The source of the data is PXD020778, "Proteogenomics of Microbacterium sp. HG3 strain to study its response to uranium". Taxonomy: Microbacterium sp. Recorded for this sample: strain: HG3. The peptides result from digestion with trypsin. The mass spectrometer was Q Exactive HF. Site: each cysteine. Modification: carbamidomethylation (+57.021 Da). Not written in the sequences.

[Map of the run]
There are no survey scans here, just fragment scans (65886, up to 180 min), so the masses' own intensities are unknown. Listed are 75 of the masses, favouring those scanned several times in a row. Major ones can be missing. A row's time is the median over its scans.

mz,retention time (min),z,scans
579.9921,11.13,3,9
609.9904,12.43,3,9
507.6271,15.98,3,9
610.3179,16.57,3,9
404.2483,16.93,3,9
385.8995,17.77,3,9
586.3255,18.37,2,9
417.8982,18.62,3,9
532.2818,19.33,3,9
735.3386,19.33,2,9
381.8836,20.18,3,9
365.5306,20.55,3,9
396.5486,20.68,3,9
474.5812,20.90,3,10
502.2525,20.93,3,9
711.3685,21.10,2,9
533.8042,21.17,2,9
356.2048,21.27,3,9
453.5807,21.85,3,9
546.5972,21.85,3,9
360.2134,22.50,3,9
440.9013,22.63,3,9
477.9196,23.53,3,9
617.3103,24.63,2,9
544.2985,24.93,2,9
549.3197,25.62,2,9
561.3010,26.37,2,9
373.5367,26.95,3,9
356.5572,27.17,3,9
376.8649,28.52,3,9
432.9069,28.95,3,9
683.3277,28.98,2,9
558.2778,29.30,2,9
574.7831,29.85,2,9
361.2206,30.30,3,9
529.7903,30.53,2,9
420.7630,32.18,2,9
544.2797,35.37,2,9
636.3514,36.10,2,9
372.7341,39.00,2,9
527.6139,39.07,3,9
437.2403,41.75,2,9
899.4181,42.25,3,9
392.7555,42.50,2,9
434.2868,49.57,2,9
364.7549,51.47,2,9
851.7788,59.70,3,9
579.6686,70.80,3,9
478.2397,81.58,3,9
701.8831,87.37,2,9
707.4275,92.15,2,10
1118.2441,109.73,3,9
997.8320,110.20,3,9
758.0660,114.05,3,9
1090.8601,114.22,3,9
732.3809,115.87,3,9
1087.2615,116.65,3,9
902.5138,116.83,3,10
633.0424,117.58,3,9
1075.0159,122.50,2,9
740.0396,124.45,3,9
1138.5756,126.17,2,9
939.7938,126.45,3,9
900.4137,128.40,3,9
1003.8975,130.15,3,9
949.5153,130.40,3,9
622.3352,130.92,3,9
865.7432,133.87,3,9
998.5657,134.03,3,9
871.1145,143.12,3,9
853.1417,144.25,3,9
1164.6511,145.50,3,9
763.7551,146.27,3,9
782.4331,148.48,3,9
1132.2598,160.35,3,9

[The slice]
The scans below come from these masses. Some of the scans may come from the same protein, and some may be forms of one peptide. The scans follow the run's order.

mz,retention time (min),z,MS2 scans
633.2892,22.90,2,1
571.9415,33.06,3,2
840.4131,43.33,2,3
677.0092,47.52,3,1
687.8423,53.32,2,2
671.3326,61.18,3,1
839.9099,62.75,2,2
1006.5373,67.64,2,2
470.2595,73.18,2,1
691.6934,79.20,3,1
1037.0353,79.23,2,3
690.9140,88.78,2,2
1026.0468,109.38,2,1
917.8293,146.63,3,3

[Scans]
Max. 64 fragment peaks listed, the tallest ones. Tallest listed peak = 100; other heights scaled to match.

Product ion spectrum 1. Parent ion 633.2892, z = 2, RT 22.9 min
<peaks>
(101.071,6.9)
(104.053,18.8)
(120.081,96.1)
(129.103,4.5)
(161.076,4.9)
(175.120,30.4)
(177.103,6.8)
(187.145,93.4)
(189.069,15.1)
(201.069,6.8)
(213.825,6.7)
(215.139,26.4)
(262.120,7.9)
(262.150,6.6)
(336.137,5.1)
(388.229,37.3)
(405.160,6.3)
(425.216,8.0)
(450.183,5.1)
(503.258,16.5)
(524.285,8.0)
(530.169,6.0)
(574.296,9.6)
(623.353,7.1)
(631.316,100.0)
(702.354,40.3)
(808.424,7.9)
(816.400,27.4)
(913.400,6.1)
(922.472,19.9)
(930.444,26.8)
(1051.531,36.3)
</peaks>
Call: MGFNNAGADAAAR, 0.99
Peak labels:
<peaks>
(101.071,6.9) (?)
(104.053,18.8) (imm M)
(120.081,96.1) (imm F)
(129.103,4.5) (?)
(161.076,4.9) (a2)
(175.120,30.4) (y1)
(177.103,6.8) (?)
(187.145,93.4) (?)
(189.069,15.1) (b2)
(201.069,6.8) (?)
(213.825,6.7) (?)
(215.139,26.4) (?)
(262.120,7.9) (int(FN))
(262.150,6.6) (?)
(336.137,5.1) (b3)
(388.229,37.3) (y4)
(405.160,6.3) (?)
(425.216,8.0) (?)
(450.183,5.1) (b4)
(503.258,16.5) (y5)
(524.285,8.0) (?)
(530.169,6.0) (?)
(574.296,9.6) (y6)
(623.353,7.1) (?)
(631.316,100.0) (y7)
(702.354,40.3) (y8)
(808.424,7.9) (?)
(816.400,27.4) (y9)
(913.400,6.1) (?)
(922.472,19.9) (?)
(930.444,26.8) (y10)
(1051.531,36.3) (?)
</peaks>

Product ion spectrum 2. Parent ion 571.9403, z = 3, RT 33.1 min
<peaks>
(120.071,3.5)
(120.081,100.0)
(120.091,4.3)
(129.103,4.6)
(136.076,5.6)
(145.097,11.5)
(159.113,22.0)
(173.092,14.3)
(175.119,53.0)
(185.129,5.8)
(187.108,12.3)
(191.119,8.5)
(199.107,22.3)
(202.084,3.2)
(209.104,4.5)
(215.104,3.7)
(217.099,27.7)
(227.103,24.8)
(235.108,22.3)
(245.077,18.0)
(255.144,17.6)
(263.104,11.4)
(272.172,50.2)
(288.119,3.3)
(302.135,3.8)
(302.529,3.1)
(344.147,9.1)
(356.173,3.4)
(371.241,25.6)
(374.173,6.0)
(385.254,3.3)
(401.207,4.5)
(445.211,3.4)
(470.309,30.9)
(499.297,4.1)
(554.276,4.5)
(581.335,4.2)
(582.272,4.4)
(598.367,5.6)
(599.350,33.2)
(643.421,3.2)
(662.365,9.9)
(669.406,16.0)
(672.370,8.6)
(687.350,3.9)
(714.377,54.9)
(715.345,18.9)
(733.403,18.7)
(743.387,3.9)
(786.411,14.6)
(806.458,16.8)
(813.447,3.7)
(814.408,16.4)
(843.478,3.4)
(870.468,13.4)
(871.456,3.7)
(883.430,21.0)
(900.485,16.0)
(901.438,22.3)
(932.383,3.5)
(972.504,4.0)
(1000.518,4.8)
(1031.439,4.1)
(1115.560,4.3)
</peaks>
Call: FDPEFAHHAGM[Oxidation]AVIR, 0.90
Peak labels:
<peaks>
(120.071,3.5) (?)
(120.081,100.0) (imm F)
(120.091,4.3) (?)
(129.103,4.6) (?)
(136.076,5.6) (?)
(145.097,11.5) (?)
(159.113,22.0) (?)
(173.092,14.3) (?)
(175.119,53.0) (y1)
(185.129,5.8) (?)
(187.108,12.3) (?)
(191.119,8.5) (?)
(199.107,22.3) (?)
(202.084,3.2) (?)
(209.104,4.5) (?)
(215.104,3.7) (?)
(217.099,27.7) (?)
(227.103,24.8) (?)
(235.108,22.3) (a2)
(245.077,18.0) (?)
(255.144,17.6) (?)
(263.104,11.4) (b2)
(272.172,50.2) (?)
(288.119,3.3) (?)
(302.135,3.8) (?)
(302.529,3.1) (?)
(344.147,9.1) (?)
(356.173,3.4) (int(FAH))
(371.241,25.6) (?)
(374.173,6.0) (int(PEF))
(385.254,3.3) (?)
(401.207,4.5) (?)
(445.211,3.4) (int(PEFA))
(470.309,30.9) (?)
(499.297,4.1) (?)
(554.276,4.5) (?)
(581.335,4.2) (?)
(582.272,4.4) (int(PEFAH))
(598.367,5.6) (y6-CH4SO)
(599.350,33.2) (?)
(643.421,3.2) (?)
(662.365,9.9) (y6)
(669.406,16.0) (y7-CH4SO)
(672.370,8.6) (?)
(687.350,3.9) (?)
(714.377,54.9) (?)
(715.345,18.9) (?)
(733.403,18.7) (y7)
(743.387,3.9) (?)
(786.411,14.6) (?)
(806.458,16.8) (?)
(813.447,3.7) (?)
(814.408,16.4) (?)
(843.478,3.4) (?)
(870.468,13.4) (y8)
(871.456,3.7) (?)
(883.430,21.0) (?)
(900.485,16.0) (?)
(901.438,22.3) (?)
(932.383,3.5) (?)
(972.504,4.0) (?)
(1000.518,4.8) (?)
(1031.439,4.1) (?)
(1115.560,4.3) (?)
</peaks>
Looks chimeric with: ATGEREAVSVDEVVPR, charge 3, m/z 571.96; its peaks: 173.092 [b2], 272.172 [y2], 371.241 [y3], 470.309 [y4], 599.350 [y5], 714.377 [y6], 813.447 [y7], 814.408 [b8], 900.485 [y8], 901.438 [b9]

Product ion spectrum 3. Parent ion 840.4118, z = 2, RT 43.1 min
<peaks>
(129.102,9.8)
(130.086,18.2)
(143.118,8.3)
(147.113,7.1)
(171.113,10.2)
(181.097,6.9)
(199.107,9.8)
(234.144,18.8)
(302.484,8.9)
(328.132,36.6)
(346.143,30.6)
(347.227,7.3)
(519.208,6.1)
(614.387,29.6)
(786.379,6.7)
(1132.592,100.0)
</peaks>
Call: TTPTM[Oxidation]PEYEPVALSK, 0.90
Peak labels:
<peaks>
(129.102,9.8) (y1-H2O)
(130.086,18.2) (y1-NH3)
(143.118,8.3) (int(VA-CO))
(147.113,7.1) (y1)
(171.113,10.2) (int(VA))
(181.097,6.9) (int(TP-H2O))
(199.107,9.8) (int(TP))
(234.144,18.8) (y2)
(302.484,8.9) (?)
(328.132,36.6) (int(PTM[Oxidation]-H2O))
(346.143,30.6) (int(PTM[Oxidation]))
(347.227,7.3) (y3)
(519.208,6.1) (int(PEYE))
(614.387,29.6) (y6)
(786.379,6.7) (?)
(1132.592,100.0) (y10)
</peaks>

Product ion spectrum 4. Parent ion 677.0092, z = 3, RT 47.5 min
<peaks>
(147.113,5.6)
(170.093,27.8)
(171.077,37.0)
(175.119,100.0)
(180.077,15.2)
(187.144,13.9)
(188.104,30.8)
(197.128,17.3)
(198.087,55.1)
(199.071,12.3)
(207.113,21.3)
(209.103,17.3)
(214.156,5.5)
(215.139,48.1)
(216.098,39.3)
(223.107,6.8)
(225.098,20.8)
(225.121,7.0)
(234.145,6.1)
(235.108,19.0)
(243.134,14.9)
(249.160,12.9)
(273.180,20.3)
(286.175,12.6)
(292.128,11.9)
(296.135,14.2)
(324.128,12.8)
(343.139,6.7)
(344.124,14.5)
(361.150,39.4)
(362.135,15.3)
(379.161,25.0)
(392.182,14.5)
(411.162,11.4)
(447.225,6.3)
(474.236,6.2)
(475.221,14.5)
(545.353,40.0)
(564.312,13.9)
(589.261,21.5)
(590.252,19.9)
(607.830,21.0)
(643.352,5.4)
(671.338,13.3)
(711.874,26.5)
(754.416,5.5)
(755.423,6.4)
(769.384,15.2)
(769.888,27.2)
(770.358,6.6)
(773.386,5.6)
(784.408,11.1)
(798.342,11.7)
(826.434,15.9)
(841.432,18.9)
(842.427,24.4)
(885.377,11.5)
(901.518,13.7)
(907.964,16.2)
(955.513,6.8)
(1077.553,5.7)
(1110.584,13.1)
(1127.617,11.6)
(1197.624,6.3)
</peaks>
Call: QSYLDAHSPEGLADTLRR, 0.99
Peak labels:
<peaks>
(147.113,5.6) (?)
(170.093,27.8) (?)
(171.077,37.0) (?)
(175.119,100.0) (y1)
(180.077,15.2) (?)
(187.144,13.9) (int(TL-CO))
(188.104,30.8) (a2)
(197.128,17.3) (int(TL-H2O))
(198.087,55.1) (b2-H2O)
(199.071,12.3) (b2-NH3)
(207.113,21.3) (?)
(209.103,17.3) (int(AH))
(214.156,5.5) (?)
(215.139,48.1) (int(TL))
(216.098,39.3) (b2)
(223.107,6.8) (?)
(225.098,20.8) (int(HS))
(225.121,7.0) (?)
(234.145,6.1) (?)
(235.108,19.0) (?)
(243.134,14.9) (?)
(249.160,12.9) (?)
(273.180,20.3) (y4++)
(286.175,12.6) (?)
(292.128,11.9) (?)
(296.135,14.2) (int(AHS))
(324.128,12.8) (int(DAH))
(343.139,6.7) (?)
(344.124,14.5) (?)
(361.150,39.4) (b3-H2O)
(362.135,15.3) (b3-NH3)
(379.161,25.0) (b3)
(392.182,14.5) (int(YLD))
(411.162,11.4) (int(DAHS))
(447.225,6.3) (?)
(474.236,6.2) (b4-H2O)
(475.221,14.5) (b4-NH3)
(545.353,40.0) (y4)
(564.312,13.9) (y10++)
(589.261,21.5) (b5-H2O)
(590.252,19.9) (?)
(607.830,21.0) (y11++)
(643.352,5.4) (y5-NH3)
(671.338,13.3) (prec-NH3+++)
(711.874,26.5) (y13++)
(754.416,5.5) (?)
(755.423,6.4) (?)
(769.384,15.2) (y14++)
(769.888,27.2) (y14++ isotope)
(770.358,6.6) (?)
(773.386,5.6) (?)
(784.408,11.1) (?)
(798.342,11.7) (b7-NH3)
(826.434,15.9) (?)
(841.432,18.9) (?)
(842.427,24.4) (?)
(885.377,11.5) (b8-NH3)
(901.518,13.7) (y8)
(907.964,16.2) (?)
(955.513,6.8) (?)
(1077.553,5.7) (?)
(1110.584,13.1) (y10-NH3)
(1127.617,11.6) (y10)
(1197.624,6.3) (y11-NH3)
</peaks>

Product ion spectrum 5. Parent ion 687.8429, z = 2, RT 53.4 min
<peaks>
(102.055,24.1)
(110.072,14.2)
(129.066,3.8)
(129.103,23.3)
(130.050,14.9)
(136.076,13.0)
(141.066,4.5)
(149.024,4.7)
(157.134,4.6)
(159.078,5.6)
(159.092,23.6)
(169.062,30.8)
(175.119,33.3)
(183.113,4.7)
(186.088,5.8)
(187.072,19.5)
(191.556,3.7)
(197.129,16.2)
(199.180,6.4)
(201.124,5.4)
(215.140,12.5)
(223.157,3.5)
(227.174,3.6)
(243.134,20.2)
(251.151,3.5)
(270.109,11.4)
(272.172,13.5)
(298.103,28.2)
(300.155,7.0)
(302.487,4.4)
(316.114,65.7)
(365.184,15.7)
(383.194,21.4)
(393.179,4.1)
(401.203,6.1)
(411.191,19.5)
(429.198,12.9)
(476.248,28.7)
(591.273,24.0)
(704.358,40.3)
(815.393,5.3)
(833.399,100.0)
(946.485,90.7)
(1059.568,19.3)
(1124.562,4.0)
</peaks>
Call: EGEIIELDTAER, 0.99
Peak labels:
<peaks>
(102.055,24.1) (a1)
(110.072,14.2) (?)
(129.066,3.8) (?)
(129.103,23.3) (?)
(130.050,14.9) (?)
(136.076,13.0) (?)
(141.066,4.5) (?)
(149.024,4.7) (?)
(157.134,4.6) (?)
(159.078,5.6) (a2)
(159.092,23.6) (?)
(169.062,30.8) (b2-H2O)
(175.119,33.3) (y1)
(183.113,4.7) (?)
(186.088,5.8) (?)
(187.072,19.5) (b2)
(191.556,3.7) (?)
(197.129,16.2) (?)
(199.180,6.4) (int(II-CO))
(201.124,5.4) (?)
(215.140,12.5) (int(EI-CO))
(223.157,3.5) (?)
(227.174,3.6) (int(II))
(243.134,20.2) (int(EI))
(251.151,3.5) (?)
(270.109,11.4) (?)
(272.172,13.5) (?)
(298.103,28.2) (b3-H2O)
(300.155,7.0) (int(GEI))
(302.487,4.4) (?)
(316.114,65.7) (b3)
(365.184,15.7) (?)
(383.194,21.4) (?)
(393.179,4.1) (?)
(401.203,6.1) (a4)
(411.191,19.5) (b4-H2O)
(429.198,12.9) (b4)
(476.248,28.7) (y4)
(591.273,24.0) (y5)
(704.358,40.3) (y6)
(815.393,5.3) (y7-H2O)
(833.399,100.0) (y7)
(946.485,90.7) (y8)
(1059.568,19.3) (y9)
(1124.562,4.0) (?)
</peaks>

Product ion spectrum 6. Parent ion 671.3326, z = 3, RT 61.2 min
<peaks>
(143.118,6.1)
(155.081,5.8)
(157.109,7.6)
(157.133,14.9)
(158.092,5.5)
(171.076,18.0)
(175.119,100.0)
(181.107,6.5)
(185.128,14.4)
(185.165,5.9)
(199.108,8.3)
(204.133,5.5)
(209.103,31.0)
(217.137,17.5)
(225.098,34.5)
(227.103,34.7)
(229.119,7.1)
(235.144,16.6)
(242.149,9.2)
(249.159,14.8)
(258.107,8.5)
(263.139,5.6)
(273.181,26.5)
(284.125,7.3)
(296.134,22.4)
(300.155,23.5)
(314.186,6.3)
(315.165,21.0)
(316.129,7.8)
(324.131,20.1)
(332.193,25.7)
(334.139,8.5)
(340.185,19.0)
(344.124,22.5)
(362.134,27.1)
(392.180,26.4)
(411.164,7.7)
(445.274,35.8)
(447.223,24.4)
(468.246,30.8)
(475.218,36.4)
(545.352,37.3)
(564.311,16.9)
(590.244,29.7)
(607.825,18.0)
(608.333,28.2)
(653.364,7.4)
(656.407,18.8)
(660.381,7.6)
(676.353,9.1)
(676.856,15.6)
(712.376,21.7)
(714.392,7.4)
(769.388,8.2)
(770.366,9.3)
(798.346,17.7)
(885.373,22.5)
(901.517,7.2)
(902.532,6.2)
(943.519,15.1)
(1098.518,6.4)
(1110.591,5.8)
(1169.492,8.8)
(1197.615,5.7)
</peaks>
Against scan 4, this peptide measures about 17.03 Da lighter. The peaks in common include that scan's y1, y4, y4++, y8, y10++, y11++ and y14++. Moved by the same mass: that scan's b3 to 362.134.
Call: [Gln->pyro-Glu]-QSYLDAHSPEGLADTLRR, 0.99
Peak labels:
<peaks>
(143.118,6.1) (?)
(155.081,5.8) (?)
(157.109,7.6) (y1-H2O)
(157.133,14.9) (?)
(158.092,5.5) (y1-NH3)
(171.076,18.0) (a2)
(175.119,100.0) (y1)
(181.107,6.5) (?)
(185.128,14.4) (?)
(185.165,5.9) (?)
(199.108,8.3) (?)
(204.133,5.5) (?)
(209.103,31.0) (?)
(217.137,17.5) (?)
(225.098,34.5) (?)
(227.103,34.7) (?)
(229.119,7.1) (?)
(235.144,16.6) (?)
(242.149,9.2) (int(GLA))
(249.159,14.8) (?)
(258.107,8.5) (?)
(263.139,5.6) (?)
(273.181,26.5) (y4++)
(284.125,7.3) (int(PEG))
(296.134,22.4) (int(AHS))
(300.155,23.5) (int(LDA))
(314.186,6.3) (?)
(315.165,21.0) (?)
(316.129,7.8) (?)
(324.131,20.1) (int(DAH))
(332.193,25.7) (?)
(334.139,8.5) (a3)
(340.185,19.0) (?)
(344.124,22.5) (b3-H2O)
(362.134,27.1) (b3)
(392.180,26.4) (int(YLD))
(411.164,7.7) (int(DAHS))
(445.274,35.8) (?)
(447.223,24.4) (a4)
(468.246,30.8) (int(PEGLA))
(475.218,36.4) (b4)
(545.352,37.3) (y4)
(564.311,16.9) (y10++)
(590.244,29.7) (b5)
(607.825,18.0) (y11++)
(608.333,28.2) (?)
(653.364,7.4) (?)
(656.407,18.8) (?)
(660.381,7.6) (y5)
(676.353,9.1) (y12++)
(676.856,15.6) (?)
(712.376,21.7) (?)
(714.392,7.4) (y6-NH3)
(769.388,8.2) (y14++)
(770.366,9.3) (?)
(798.346,17.7) (b7)
(885.373,22.5) (b8)
(901.517,7.2) (y8)
(902.532,6.2) (?)
(943.519,15.1) (?)
(1098.518,6.4) (?)
(1110.591,5.8) (y10-NH3)
(1169.492,8.8) (?)
(1197.615,5.7) (y11-NH3)
</peaks>

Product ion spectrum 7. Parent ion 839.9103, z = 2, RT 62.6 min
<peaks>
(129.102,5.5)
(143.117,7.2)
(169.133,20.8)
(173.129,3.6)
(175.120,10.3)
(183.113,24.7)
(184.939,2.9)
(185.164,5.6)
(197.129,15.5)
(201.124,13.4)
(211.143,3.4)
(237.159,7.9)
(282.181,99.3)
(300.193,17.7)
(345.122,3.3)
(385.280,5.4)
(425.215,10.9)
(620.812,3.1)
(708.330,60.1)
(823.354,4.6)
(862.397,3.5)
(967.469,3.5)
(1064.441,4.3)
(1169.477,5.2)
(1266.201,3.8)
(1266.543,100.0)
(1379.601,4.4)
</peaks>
Call: VTVIPSCVDPADYSR, 0.99
Peak labels:
<peaks>
(129.102,5.5) (?)
(143.117,7.2) (?)
(169.133,20.8) (?)
(173.129,3.6) (a2)
(175.120,10.3) (y1)
(183.113,24.7) (b2-H2O)
(184.939,2.9) (?)
(185.164,5.6) (?)
(197.129,15.5) (?)
(201.124,13.4) (b2)
(211.143,3.4) (int(IP))
(237.159,7.9) (?)
(282.181,99.3) (b3-H2O)
(300.193,17.7) (b3)
(345.122,3.3) (int(PSC))
(385.280,5.4) (?)
(425.215,10.9) (y3)
(620.812,3.1) (?)
(708.330,60.1) (y6)
(823.354,4.6) (y7)
(862.397,3.5) (?)
(967.469,3.5) (?)
(1064.441,4.3) (y9-H2O)
(1169.477,5.2) (y10)
(1266.201,3.8) (?)
(1266.543,100.0) (y11)
(1379.601,4.4) (?)
</peaks>

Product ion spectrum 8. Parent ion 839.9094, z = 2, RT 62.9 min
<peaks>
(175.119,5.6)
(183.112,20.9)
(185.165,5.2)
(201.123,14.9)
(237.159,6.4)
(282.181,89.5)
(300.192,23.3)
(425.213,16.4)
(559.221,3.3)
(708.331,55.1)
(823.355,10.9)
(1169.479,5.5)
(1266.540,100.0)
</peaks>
Same precursor as scan 7 and at about the same time. Recurring here: scan 7's b2, b3, y1, y3, y6, y7, y10 and y11.
Call: VTVIPSCVDPADYSR, 0.99
Peak labels:
<peaks>
(175.119,5.6) (y1)
(183.112,20.9) (b2-H2O)
(185.165,5.2) (?)
(201.123,14.9) (b2)
(237.159,6.4) (?)
(282.181,89.5) (b3-H2O)
(300.192,23.3) (b3)
(425.213,16.4) (y3)
(559.221,3.3) (int(PSCVD))
(708.331,55.1) (y6)
(823.355,10.9) (y7)
(1169.479,5.5) (y10)
(1266.540,100.0) (y11)
</peaks>

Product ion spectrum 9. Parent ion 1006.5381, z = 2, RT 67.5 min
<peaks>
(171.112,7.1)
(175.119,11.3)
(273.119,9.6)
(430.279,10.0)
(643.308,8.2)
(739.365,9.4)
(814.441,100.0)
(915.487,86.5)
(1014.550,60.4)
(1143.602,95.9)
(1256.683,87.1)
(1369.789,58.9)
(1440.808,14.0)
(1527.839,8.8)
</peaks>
Call: VAAENSALLEVTPGTEAALR, 0.99
Peak labels:
<peaks>
(171.112,7.1) (b2)
(175.119,11.3) (y1)
(273.119,9.6) (int(NSA))
(430.279,10.0) (y4)
(643.308,8.2) (b7)
(739.365,9.4) (b8-NH3)
(814.441,100.0) (y8)
(915.487,86.5) (y9)
(1014.550,60.4) (y10)
(1143.602,95.9) (y11)
(1256.683,87.1) (y12)
(1369.789,58.9) (?)
(1440.808,14.0) (y14)
(1527.839,8.8) (y15)
</peaks>

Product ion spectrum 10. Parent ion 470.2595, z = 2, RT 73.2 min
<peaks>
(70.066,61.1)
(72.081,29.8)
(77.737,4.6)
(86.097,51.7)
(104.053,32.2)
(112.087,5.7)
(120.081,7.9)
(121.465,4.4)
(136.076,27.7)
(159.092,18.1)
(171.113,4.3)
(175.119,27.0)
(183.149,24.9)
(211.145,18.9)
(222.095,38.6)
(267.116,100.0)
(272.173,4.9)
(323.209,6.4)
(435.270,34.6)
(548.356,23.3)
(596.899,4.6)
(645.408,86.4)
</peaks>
Call: MYPLLFR, 0.98
Peak labels:
<peaks>
(70.066,61.1) (imm P)
(72.081,29.8) (?)
(77.737,4.6) (?)
(86.097,51.7) (imm L/I)
(104.053,32.2) (imm M)
(112.087,5.7) (imm R-NH3)
(120.081,7.9) (imm F)
(121.465,4.4) (?)
(136.076,27.7) (imm Y)
(159.092,18.1) (?)
(171.113,4.3) (?)
(175.119,27.0) (y1)
(183.149,24.9) (int(PL-CO))
(211.145,18.9) (int(PL))
(222.095,38.6) (?)
(267.116,100.0) (a2)
(272.173,4.9) (?)
(323.209,6.4) (y5++)
(435.270,34.6) (y3)
(548.356,23.3) (y4)
(596.899,4.6) (?)
(645.408,86.4) (y5)
</peaks>

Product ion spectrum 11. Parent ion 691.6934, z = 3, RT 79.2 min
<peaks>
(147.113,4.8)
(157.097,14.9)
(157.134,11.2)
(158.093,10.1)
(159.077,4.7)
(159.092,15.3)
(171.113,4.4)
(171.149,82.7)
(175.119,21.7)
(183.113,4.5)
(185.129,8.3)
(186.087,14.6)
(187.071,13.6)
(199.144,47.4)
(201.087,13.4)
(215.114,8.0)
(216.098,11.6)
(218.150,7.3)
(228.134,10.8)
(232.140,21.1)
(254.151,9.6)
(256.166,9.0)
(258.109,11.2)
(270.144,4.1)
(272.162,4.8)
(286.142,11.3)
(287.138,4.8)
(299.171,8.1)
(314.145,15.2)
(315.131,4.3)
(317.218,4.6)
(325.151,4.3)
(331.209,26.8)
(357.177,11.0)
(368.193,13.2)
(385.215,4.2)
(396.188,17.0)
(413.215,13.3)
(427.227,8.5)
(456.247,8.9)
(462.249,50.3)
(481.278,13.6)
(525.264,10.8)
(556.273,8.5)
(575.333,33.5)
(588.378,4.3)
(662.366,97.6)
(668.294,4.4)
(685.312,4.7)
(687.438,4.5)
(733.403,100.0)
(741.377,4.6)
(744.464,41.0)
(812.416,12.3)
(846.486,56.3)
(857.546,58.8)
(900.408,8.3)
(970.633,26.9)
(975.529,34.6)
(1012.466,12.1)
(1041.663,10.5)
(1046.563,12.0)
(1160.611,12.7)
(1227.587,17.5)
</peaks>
Call: VVGEASPTATNAELASLMVGR, 0.99
Peak labels:
<peaks>
(147.113,4.8) (?)
(157.097,14.9) (?)
(157.134,11.2) (int(LA-CO))
(158.093,10.1) (y1-NH3)
(159.077,4.7) (int(AS))
(159.092,15.3) (?)
(171.113,4.4) (?)
(171.149,82.7) (a2)
(175.119,21.7) (y1)
(183.113,4.5) (?)
(185.129,8.3) (int(LA))
(186.087,14.6) (int(NA))
(187.071,13.6) (int(GE))
(199.144,47.4) (b2)
(201.087,13.4) (int(EA))
(215.114,8.0) (y2-NH3)
(216.098,11.6) (int(TN))
(218.150,7.3) (?)
(228.134,10.8) (?)
(232.140,21.1) (y2)
(254.151,9.6) (int(LAS-H2O))
(256.166,9.0) (b3)
(258.109,11.2) (int(GEA))
(270.144,4.1) (int(PTA))
(272.162,4.8) (int(LAS))
(286.142,11.3) (int(VGE))
(287.138,4.8) (int(ATN))
(299.171,8.1) (?)
(314.145,15.2) (?)
(315.131,4.3) (int(NAE))
(317.218,4.6) (?)
(325.151,4.3) (?)
(331.209,26.8) (y3)
(357.177,11.0) (int(VGEA))
(368.193,13.2) (?)
(385.215,4.2) (?)
(396.188,17.0) (?)
(413.215,13.3) (?)
(427.227,8.5) (?)
(456.247,8.9) (b5)
(462.249,50.3) (y4)
(481.278,13.6) (?)
(525.264,10.8) (b6-H2O)
(556.273,8.5) (int(PTATNA))
(575.333,33.5) (y5)
(588.378,4.3) (?)
(662.366,97.6) (y6)
(668.294,4.4) (?)
(685.312,4.7) (?)
(687.438,4.5) (?)
(733.403,100.0) (y7)
(741.377,4.6) (b8)
(744.464,41.0) (?)
(812.416,12.3) (b9)
(846.486,56.3) (y8)
(857.546,58.8) (?)
(900.408,8.3) (?)
(970.633,26.9) (?)
(975.529,34.6) (y9)
(1012.466,12.1) (?)
(1041.663,10.5) (?)
(1046.563,12.0) (y10)
(1160.611,12.7) (y11)
(1227.587,17.5) (b13)
</peaks>
Looks chimeric with: VGANAILGVSLAVAK, charge 2, m/z 691.92; its peaks: 147.113 [y1], 157.097 [b2], 218.150 [y2], 228.134 [b3], 317.218 [y3], 413.215 [b5], 687.438 [y7], 744.464 [y8], 857.546 [y9], 970.633 [y10], 1041.663 [y11]

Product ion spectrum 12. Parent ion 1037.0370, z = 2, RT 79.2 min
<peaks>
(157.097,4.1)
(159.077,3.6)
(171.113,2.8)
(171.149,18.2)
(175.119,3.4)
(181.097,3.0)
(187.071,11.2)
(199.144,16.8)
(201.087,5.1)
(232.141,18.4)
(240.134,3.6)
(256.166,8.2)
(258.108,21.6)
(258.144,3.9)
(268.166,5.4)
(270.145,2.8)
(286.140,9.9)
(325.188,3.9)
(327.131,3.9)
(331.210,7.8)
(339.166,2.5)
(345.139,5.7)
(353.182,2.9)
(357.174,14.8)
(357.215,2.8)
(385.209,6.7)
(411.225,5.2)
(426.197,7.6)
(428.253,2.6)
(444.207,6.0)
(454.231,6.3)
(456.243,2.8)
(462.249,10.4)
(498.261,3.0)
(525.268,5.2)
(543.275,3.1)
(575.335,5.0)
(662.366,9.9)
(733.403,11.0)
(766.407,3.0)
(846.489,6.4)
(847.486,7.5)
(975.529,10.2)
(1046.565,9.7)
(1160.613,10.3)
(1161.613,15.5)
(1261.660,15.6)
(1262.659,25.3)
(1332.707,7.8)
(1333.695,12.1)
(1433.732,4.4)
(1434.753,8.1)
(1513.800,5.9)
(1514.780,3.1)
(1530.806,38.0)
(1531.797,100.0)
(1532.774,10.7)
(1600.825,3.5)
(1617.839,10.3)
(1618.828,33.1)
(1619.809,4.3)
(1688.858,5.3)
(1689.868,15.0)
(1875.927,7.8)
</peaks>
Same neutral mass as scan 11, in a different charge state and at about the same time. Recurring here: that scan's y4, y5, y6, y7, y8, y9, y10 and y11.
Call: VVGEASPTATNAELASLMVGR, 0.99
Peak labels:
<peaks>
(157.097,4.1) (?)
(159.077,3.6) (?)
(171.113,2.8) (?)
(171.149,18.2) (a2)
(175.119,3.4) (y1)
(181.097,3.0) (?)
(187.071,11.2) (?)
(199.144,16.8) (b2)
(201.087,5.1) (?)
(232.141,18.4) (y2)
(240.134,3.6) (?)
(256.166,8.2) (b3)
(258.108,21.6) (int(GEA))
(258.144,3.9) (?)
(268.166,5.4) (?)
(270.145,2.8) (int(PTA))
(286.140,9.9) (int(VGE))
(325.188,3.9) (?)
(327.131,3.9) (?)
(331.210,7.8) (y3)
(339.166,2.5) (?)
(345.139,5.7) (int(GEAS))
(353.182,2.9) (?)
(357.174,14.8) (int(VGEA))
(357.215,2.8) (a4)
(385.209,6.7) (b4)
(411.225,5.2) (?)
(426.197,7.6) (?)
(428.253,2.6) (a5)
(444.207,6.0) (?)
(454.231,6.3) (?)
(456.243,2.8) (b5)
(462.249,10.4) (y4)
(498.261,3.0) (?)
(525.268,5.2) (b6-H2O)
(543.275,3.1) (b6)
(575.335,5.0) (y5)
(662.366,9.9) (y6)
(733.403,11.0) (y7)
(766.407,3.0) (?)
(846.489,6.4) (y8)
(847.486,7.5) (?)
(975.529,10.2) (y9)
(1046.565,9.7) (y10)
(1160.613,10.3) (y11)
(1161.613,15.5) (?)
(1261.660,15.6) (y12)
(1262.659,25.3) (?)
(1332.707,7.8) (y13)
(1333.695,12.1) (?)
(1433.732,4.4) (y14)
(1434.753,8.1) (?)
(1513.800,5.9) (?)
(1514.780,3.1) (?)
(1530.806,38.0) (y15)
(1531.797,100.0) (?)
(1532.774,10.7) (?)
(1600.825,3.5) (?)
(1617.839,10.3) (y16)
(1618.828,33.1) (?)
(1619.809,4.3) (?)
(1688.858,5.3) (y17)
(1689.868,15.0) (?)
(1875.927,7.8) (?)
</peaks>

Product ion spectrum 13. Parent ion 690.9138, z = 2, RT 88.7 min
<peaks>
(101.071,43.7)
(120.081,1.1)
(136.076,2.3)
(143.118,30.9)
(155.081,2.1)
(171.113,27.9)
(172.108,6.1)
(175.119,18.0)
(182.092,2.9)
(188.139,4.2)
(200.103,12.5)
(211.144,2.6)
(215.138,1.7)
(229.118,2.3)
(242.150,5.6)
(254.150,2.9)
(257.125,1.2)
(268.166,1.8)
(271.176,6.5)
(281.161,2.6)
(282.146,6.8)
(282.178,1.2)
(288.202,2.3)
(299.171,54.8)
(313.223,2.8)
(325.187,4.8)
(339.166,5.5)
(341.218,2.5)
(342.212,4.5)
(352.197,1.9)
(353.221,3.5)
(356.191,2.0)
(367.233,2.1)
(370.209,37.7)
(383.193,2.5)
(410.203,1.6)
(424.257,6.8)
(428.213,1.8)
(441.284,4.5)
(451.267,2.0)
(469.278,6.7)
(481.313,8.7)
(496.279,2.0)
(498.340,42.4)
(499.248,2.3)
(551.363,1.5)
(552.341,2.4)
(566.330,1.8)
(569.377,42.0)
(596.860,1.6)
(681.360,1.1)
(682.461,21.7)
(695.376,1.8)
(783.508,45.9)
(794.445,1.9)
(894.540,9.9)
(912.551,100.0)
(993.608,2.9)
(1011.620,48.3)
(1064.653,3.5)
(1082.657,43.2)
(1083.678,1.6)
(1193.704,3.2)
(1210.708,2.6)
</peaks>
Call: GLQAVETLAPLLR, 0.99
Peak labels:
<peaks>
(101.071,43.7) (imm Q)
(120.081,1.1) (?)
(136.076,2.3) (?)
(143.118,30.9) (a2)
(155.081,2.1) (?)
(171.113,27.9) (b2)
(172.108,6.1) (int(QA-CO))
(175.119,18.0) (y1)
(182.092,2.9) (?)
(188.139,4.2) (?)
(200.103,12.5) (int(QA))
(211.144,2.6) (int(PL))
(215.138,1.7) (int(TL))
(229.118,2.3) (int(VE))
(242.150,5.6) (int(LQ))
(254.150,2.9) (?)
(257.125,1.2) (?)
(268.166,1.8) (?)
(271.176,6.5) (a3)
(281.161,2.6) (b3-H2O)
(282.146,6.8) (b3-NH3)
(282.178,1.2) (?)
(288.202,2.3) (y2)
(299.171,54.8) (b3)
(313.223,2.8) (?)
(325.187,4.8) (?)
(339.166,5.5) (?)
(341.218,2.5) (?)
(342.212,4.5) (a4)
(352.197,1.9) (b4-H2O)
(353.221,3.5) (?)
(356.191,2.0) (?)
(367.233,2.1) (?)
(370.209,37.7) (b4)
(383.193,2.5) (?)
(410.203,1.6) (?)
(424.257,6.8) (?)
(428.213,1.8) (int(QAVE))
(441.284,4.5) (a5)
(451.267,2.0) (b5-H2O)
(469.278,6.7) (b5)
(481.313,8.7) (y4-NH3)
(496.279,2.0) (?)
(498.340,42.4) (y4)
(499.248,2.3) (?)
(551.363,1.5) (?)
(552.341,2.4) (?)
(566.330,1.8) (?)
(569.377,42.0) (y5)
(596.860,1.6) (y11-H2O++)
(681.360,1.1) (b7-H2O)
(682.461,21.7) (y6)
(695.376,1.8) (?)
(783.508,45.9) (y7)
(794.445,1.9) (b8-H2O)
(894.540,9.9) (y8-H2O)
(912.551,100.0) (y8)
(993.608,2.9) (y9-H2O)
(1011.620,48.3) (y9)
(1064.653,3.5) (y10-H2O)
(1082.657,43.2) (y10)
(1083.678,1.6) (?)
(1193.704,3.2) (?)
(1210.708,2.6) (y11)
</peaks>

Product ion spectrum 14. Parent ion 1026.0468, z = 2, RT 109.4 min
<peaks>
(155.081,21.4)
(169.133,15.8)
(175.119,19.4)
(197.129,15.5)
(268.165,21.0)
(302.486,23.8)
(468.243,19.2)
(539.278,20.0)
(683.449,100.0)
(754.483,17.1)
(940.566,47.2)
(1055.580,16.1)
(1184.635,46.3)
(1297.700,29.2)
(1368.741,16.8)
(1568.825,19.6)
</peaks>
Call: TNPGLAEALEDWAPVVQIK, 0.90
Peak labels:
<peaks>
(155.081,21.4) (int(PG))
(169.133,15.8) (int(PV-CO))
(175.119,19.4) (?)
(197.129,15.5) (int(PV))
(268.165,21.0) (int(PGL))
(302.486,23.8) (?)
(468.243,19.2) (int(PGLAE))
(539.278,20.0) (int(PGLAEA))
(683.449,100.0) (y6)
(754.483,17.1) (y7)
(940.566,47.2) (y8)
(1055.580,16.1) (y9)
(1184.635,46.3) (y10)
(1297.700,29.2) (y11)
(1368.741,16.8) (y12)
(1568.825,19.6) (y14)
</peaks>

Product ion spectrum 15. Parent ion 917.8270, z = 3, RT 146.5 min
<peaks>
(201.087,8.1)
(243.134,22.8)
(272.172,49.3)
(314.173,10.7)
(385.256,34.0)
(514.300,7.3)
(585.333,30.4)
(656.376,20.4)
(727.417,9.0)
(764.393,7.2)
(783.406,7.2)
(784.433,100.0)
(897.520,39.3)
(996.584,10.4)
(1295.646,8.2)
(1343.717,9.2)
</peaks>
Call: EPIATGAAASLANGAIEAFVLGAAAELPR, 0.90
Peak labels:
<peaks>
(201.087,8.1) (int(EA))
(243.134,22.8) (int(IE))
(272.172,49.3) (y2)
(314.173,10.7) (int(AIE))
(385.256,34.0) (y3)
(514.300,7.3) (y4)
(585.333,30.4) (y5)
(656.376,20.4) (y6)
(727.417,9.0) (y7)
(764.393,7.2) (b9-H2O)
(783.406,7.2) (?)
(784.433,100.0) (y8)
(897.520,39.3) (y9)
(996.584,10.4) (y10)
(1295.646,8.2) (b15)
(1343.717,9.2) (y13)
</peaks>

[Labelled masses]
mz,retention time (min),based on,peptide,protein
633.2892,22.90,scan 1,MGFNNAGADAAAR,pyrD
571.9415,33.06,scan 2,FDPEFAHHAGM[Oxidation]AVIR,pyrD
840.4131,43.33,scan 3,TTPTM[Oxidation]PEYEPVALSK,SDR family NAD(P)-dependent oxidoreductase (A0AAD4A0A2)
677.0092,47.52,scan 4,QSYLDAHSPEGLADTLRR,-
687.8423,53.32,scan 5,EGEIIELDTAER,-
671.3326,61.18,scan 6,[Gln->pyro-Glu]-QSYLDAHSPEGLADTLRR,-
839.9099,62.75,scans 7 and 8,VTVIPSCVDPADYSR,-
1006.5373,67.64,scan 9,VAAENSALLEVTPGTEAALR,-
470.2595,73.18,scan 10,MYPLLFR,pyrD
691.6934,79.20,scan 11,VVGEASPTATNAELASLMVGR,-
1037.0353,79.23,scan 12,VVGEASPTATNAELASLMVGR,-
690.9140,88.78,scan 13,GLQAVETLAPLLR,pyrD
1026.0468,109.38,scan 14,TNPGLAEALEDWAPVVQIK,-
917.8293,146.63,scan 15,EPIATGAAASLANGAIEAFVLGAAAELPR,-

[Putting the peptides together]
- Scans 1, 2, 10 and 13: 4 peptides of Dihydroorotate dehydrogenase (quinone) (pyrD, A0AAD3X5C2, Microbacterium maritypicum). These scans cover residues 1-7, 13-27, 116-128 and 189-201 of its 345 residues.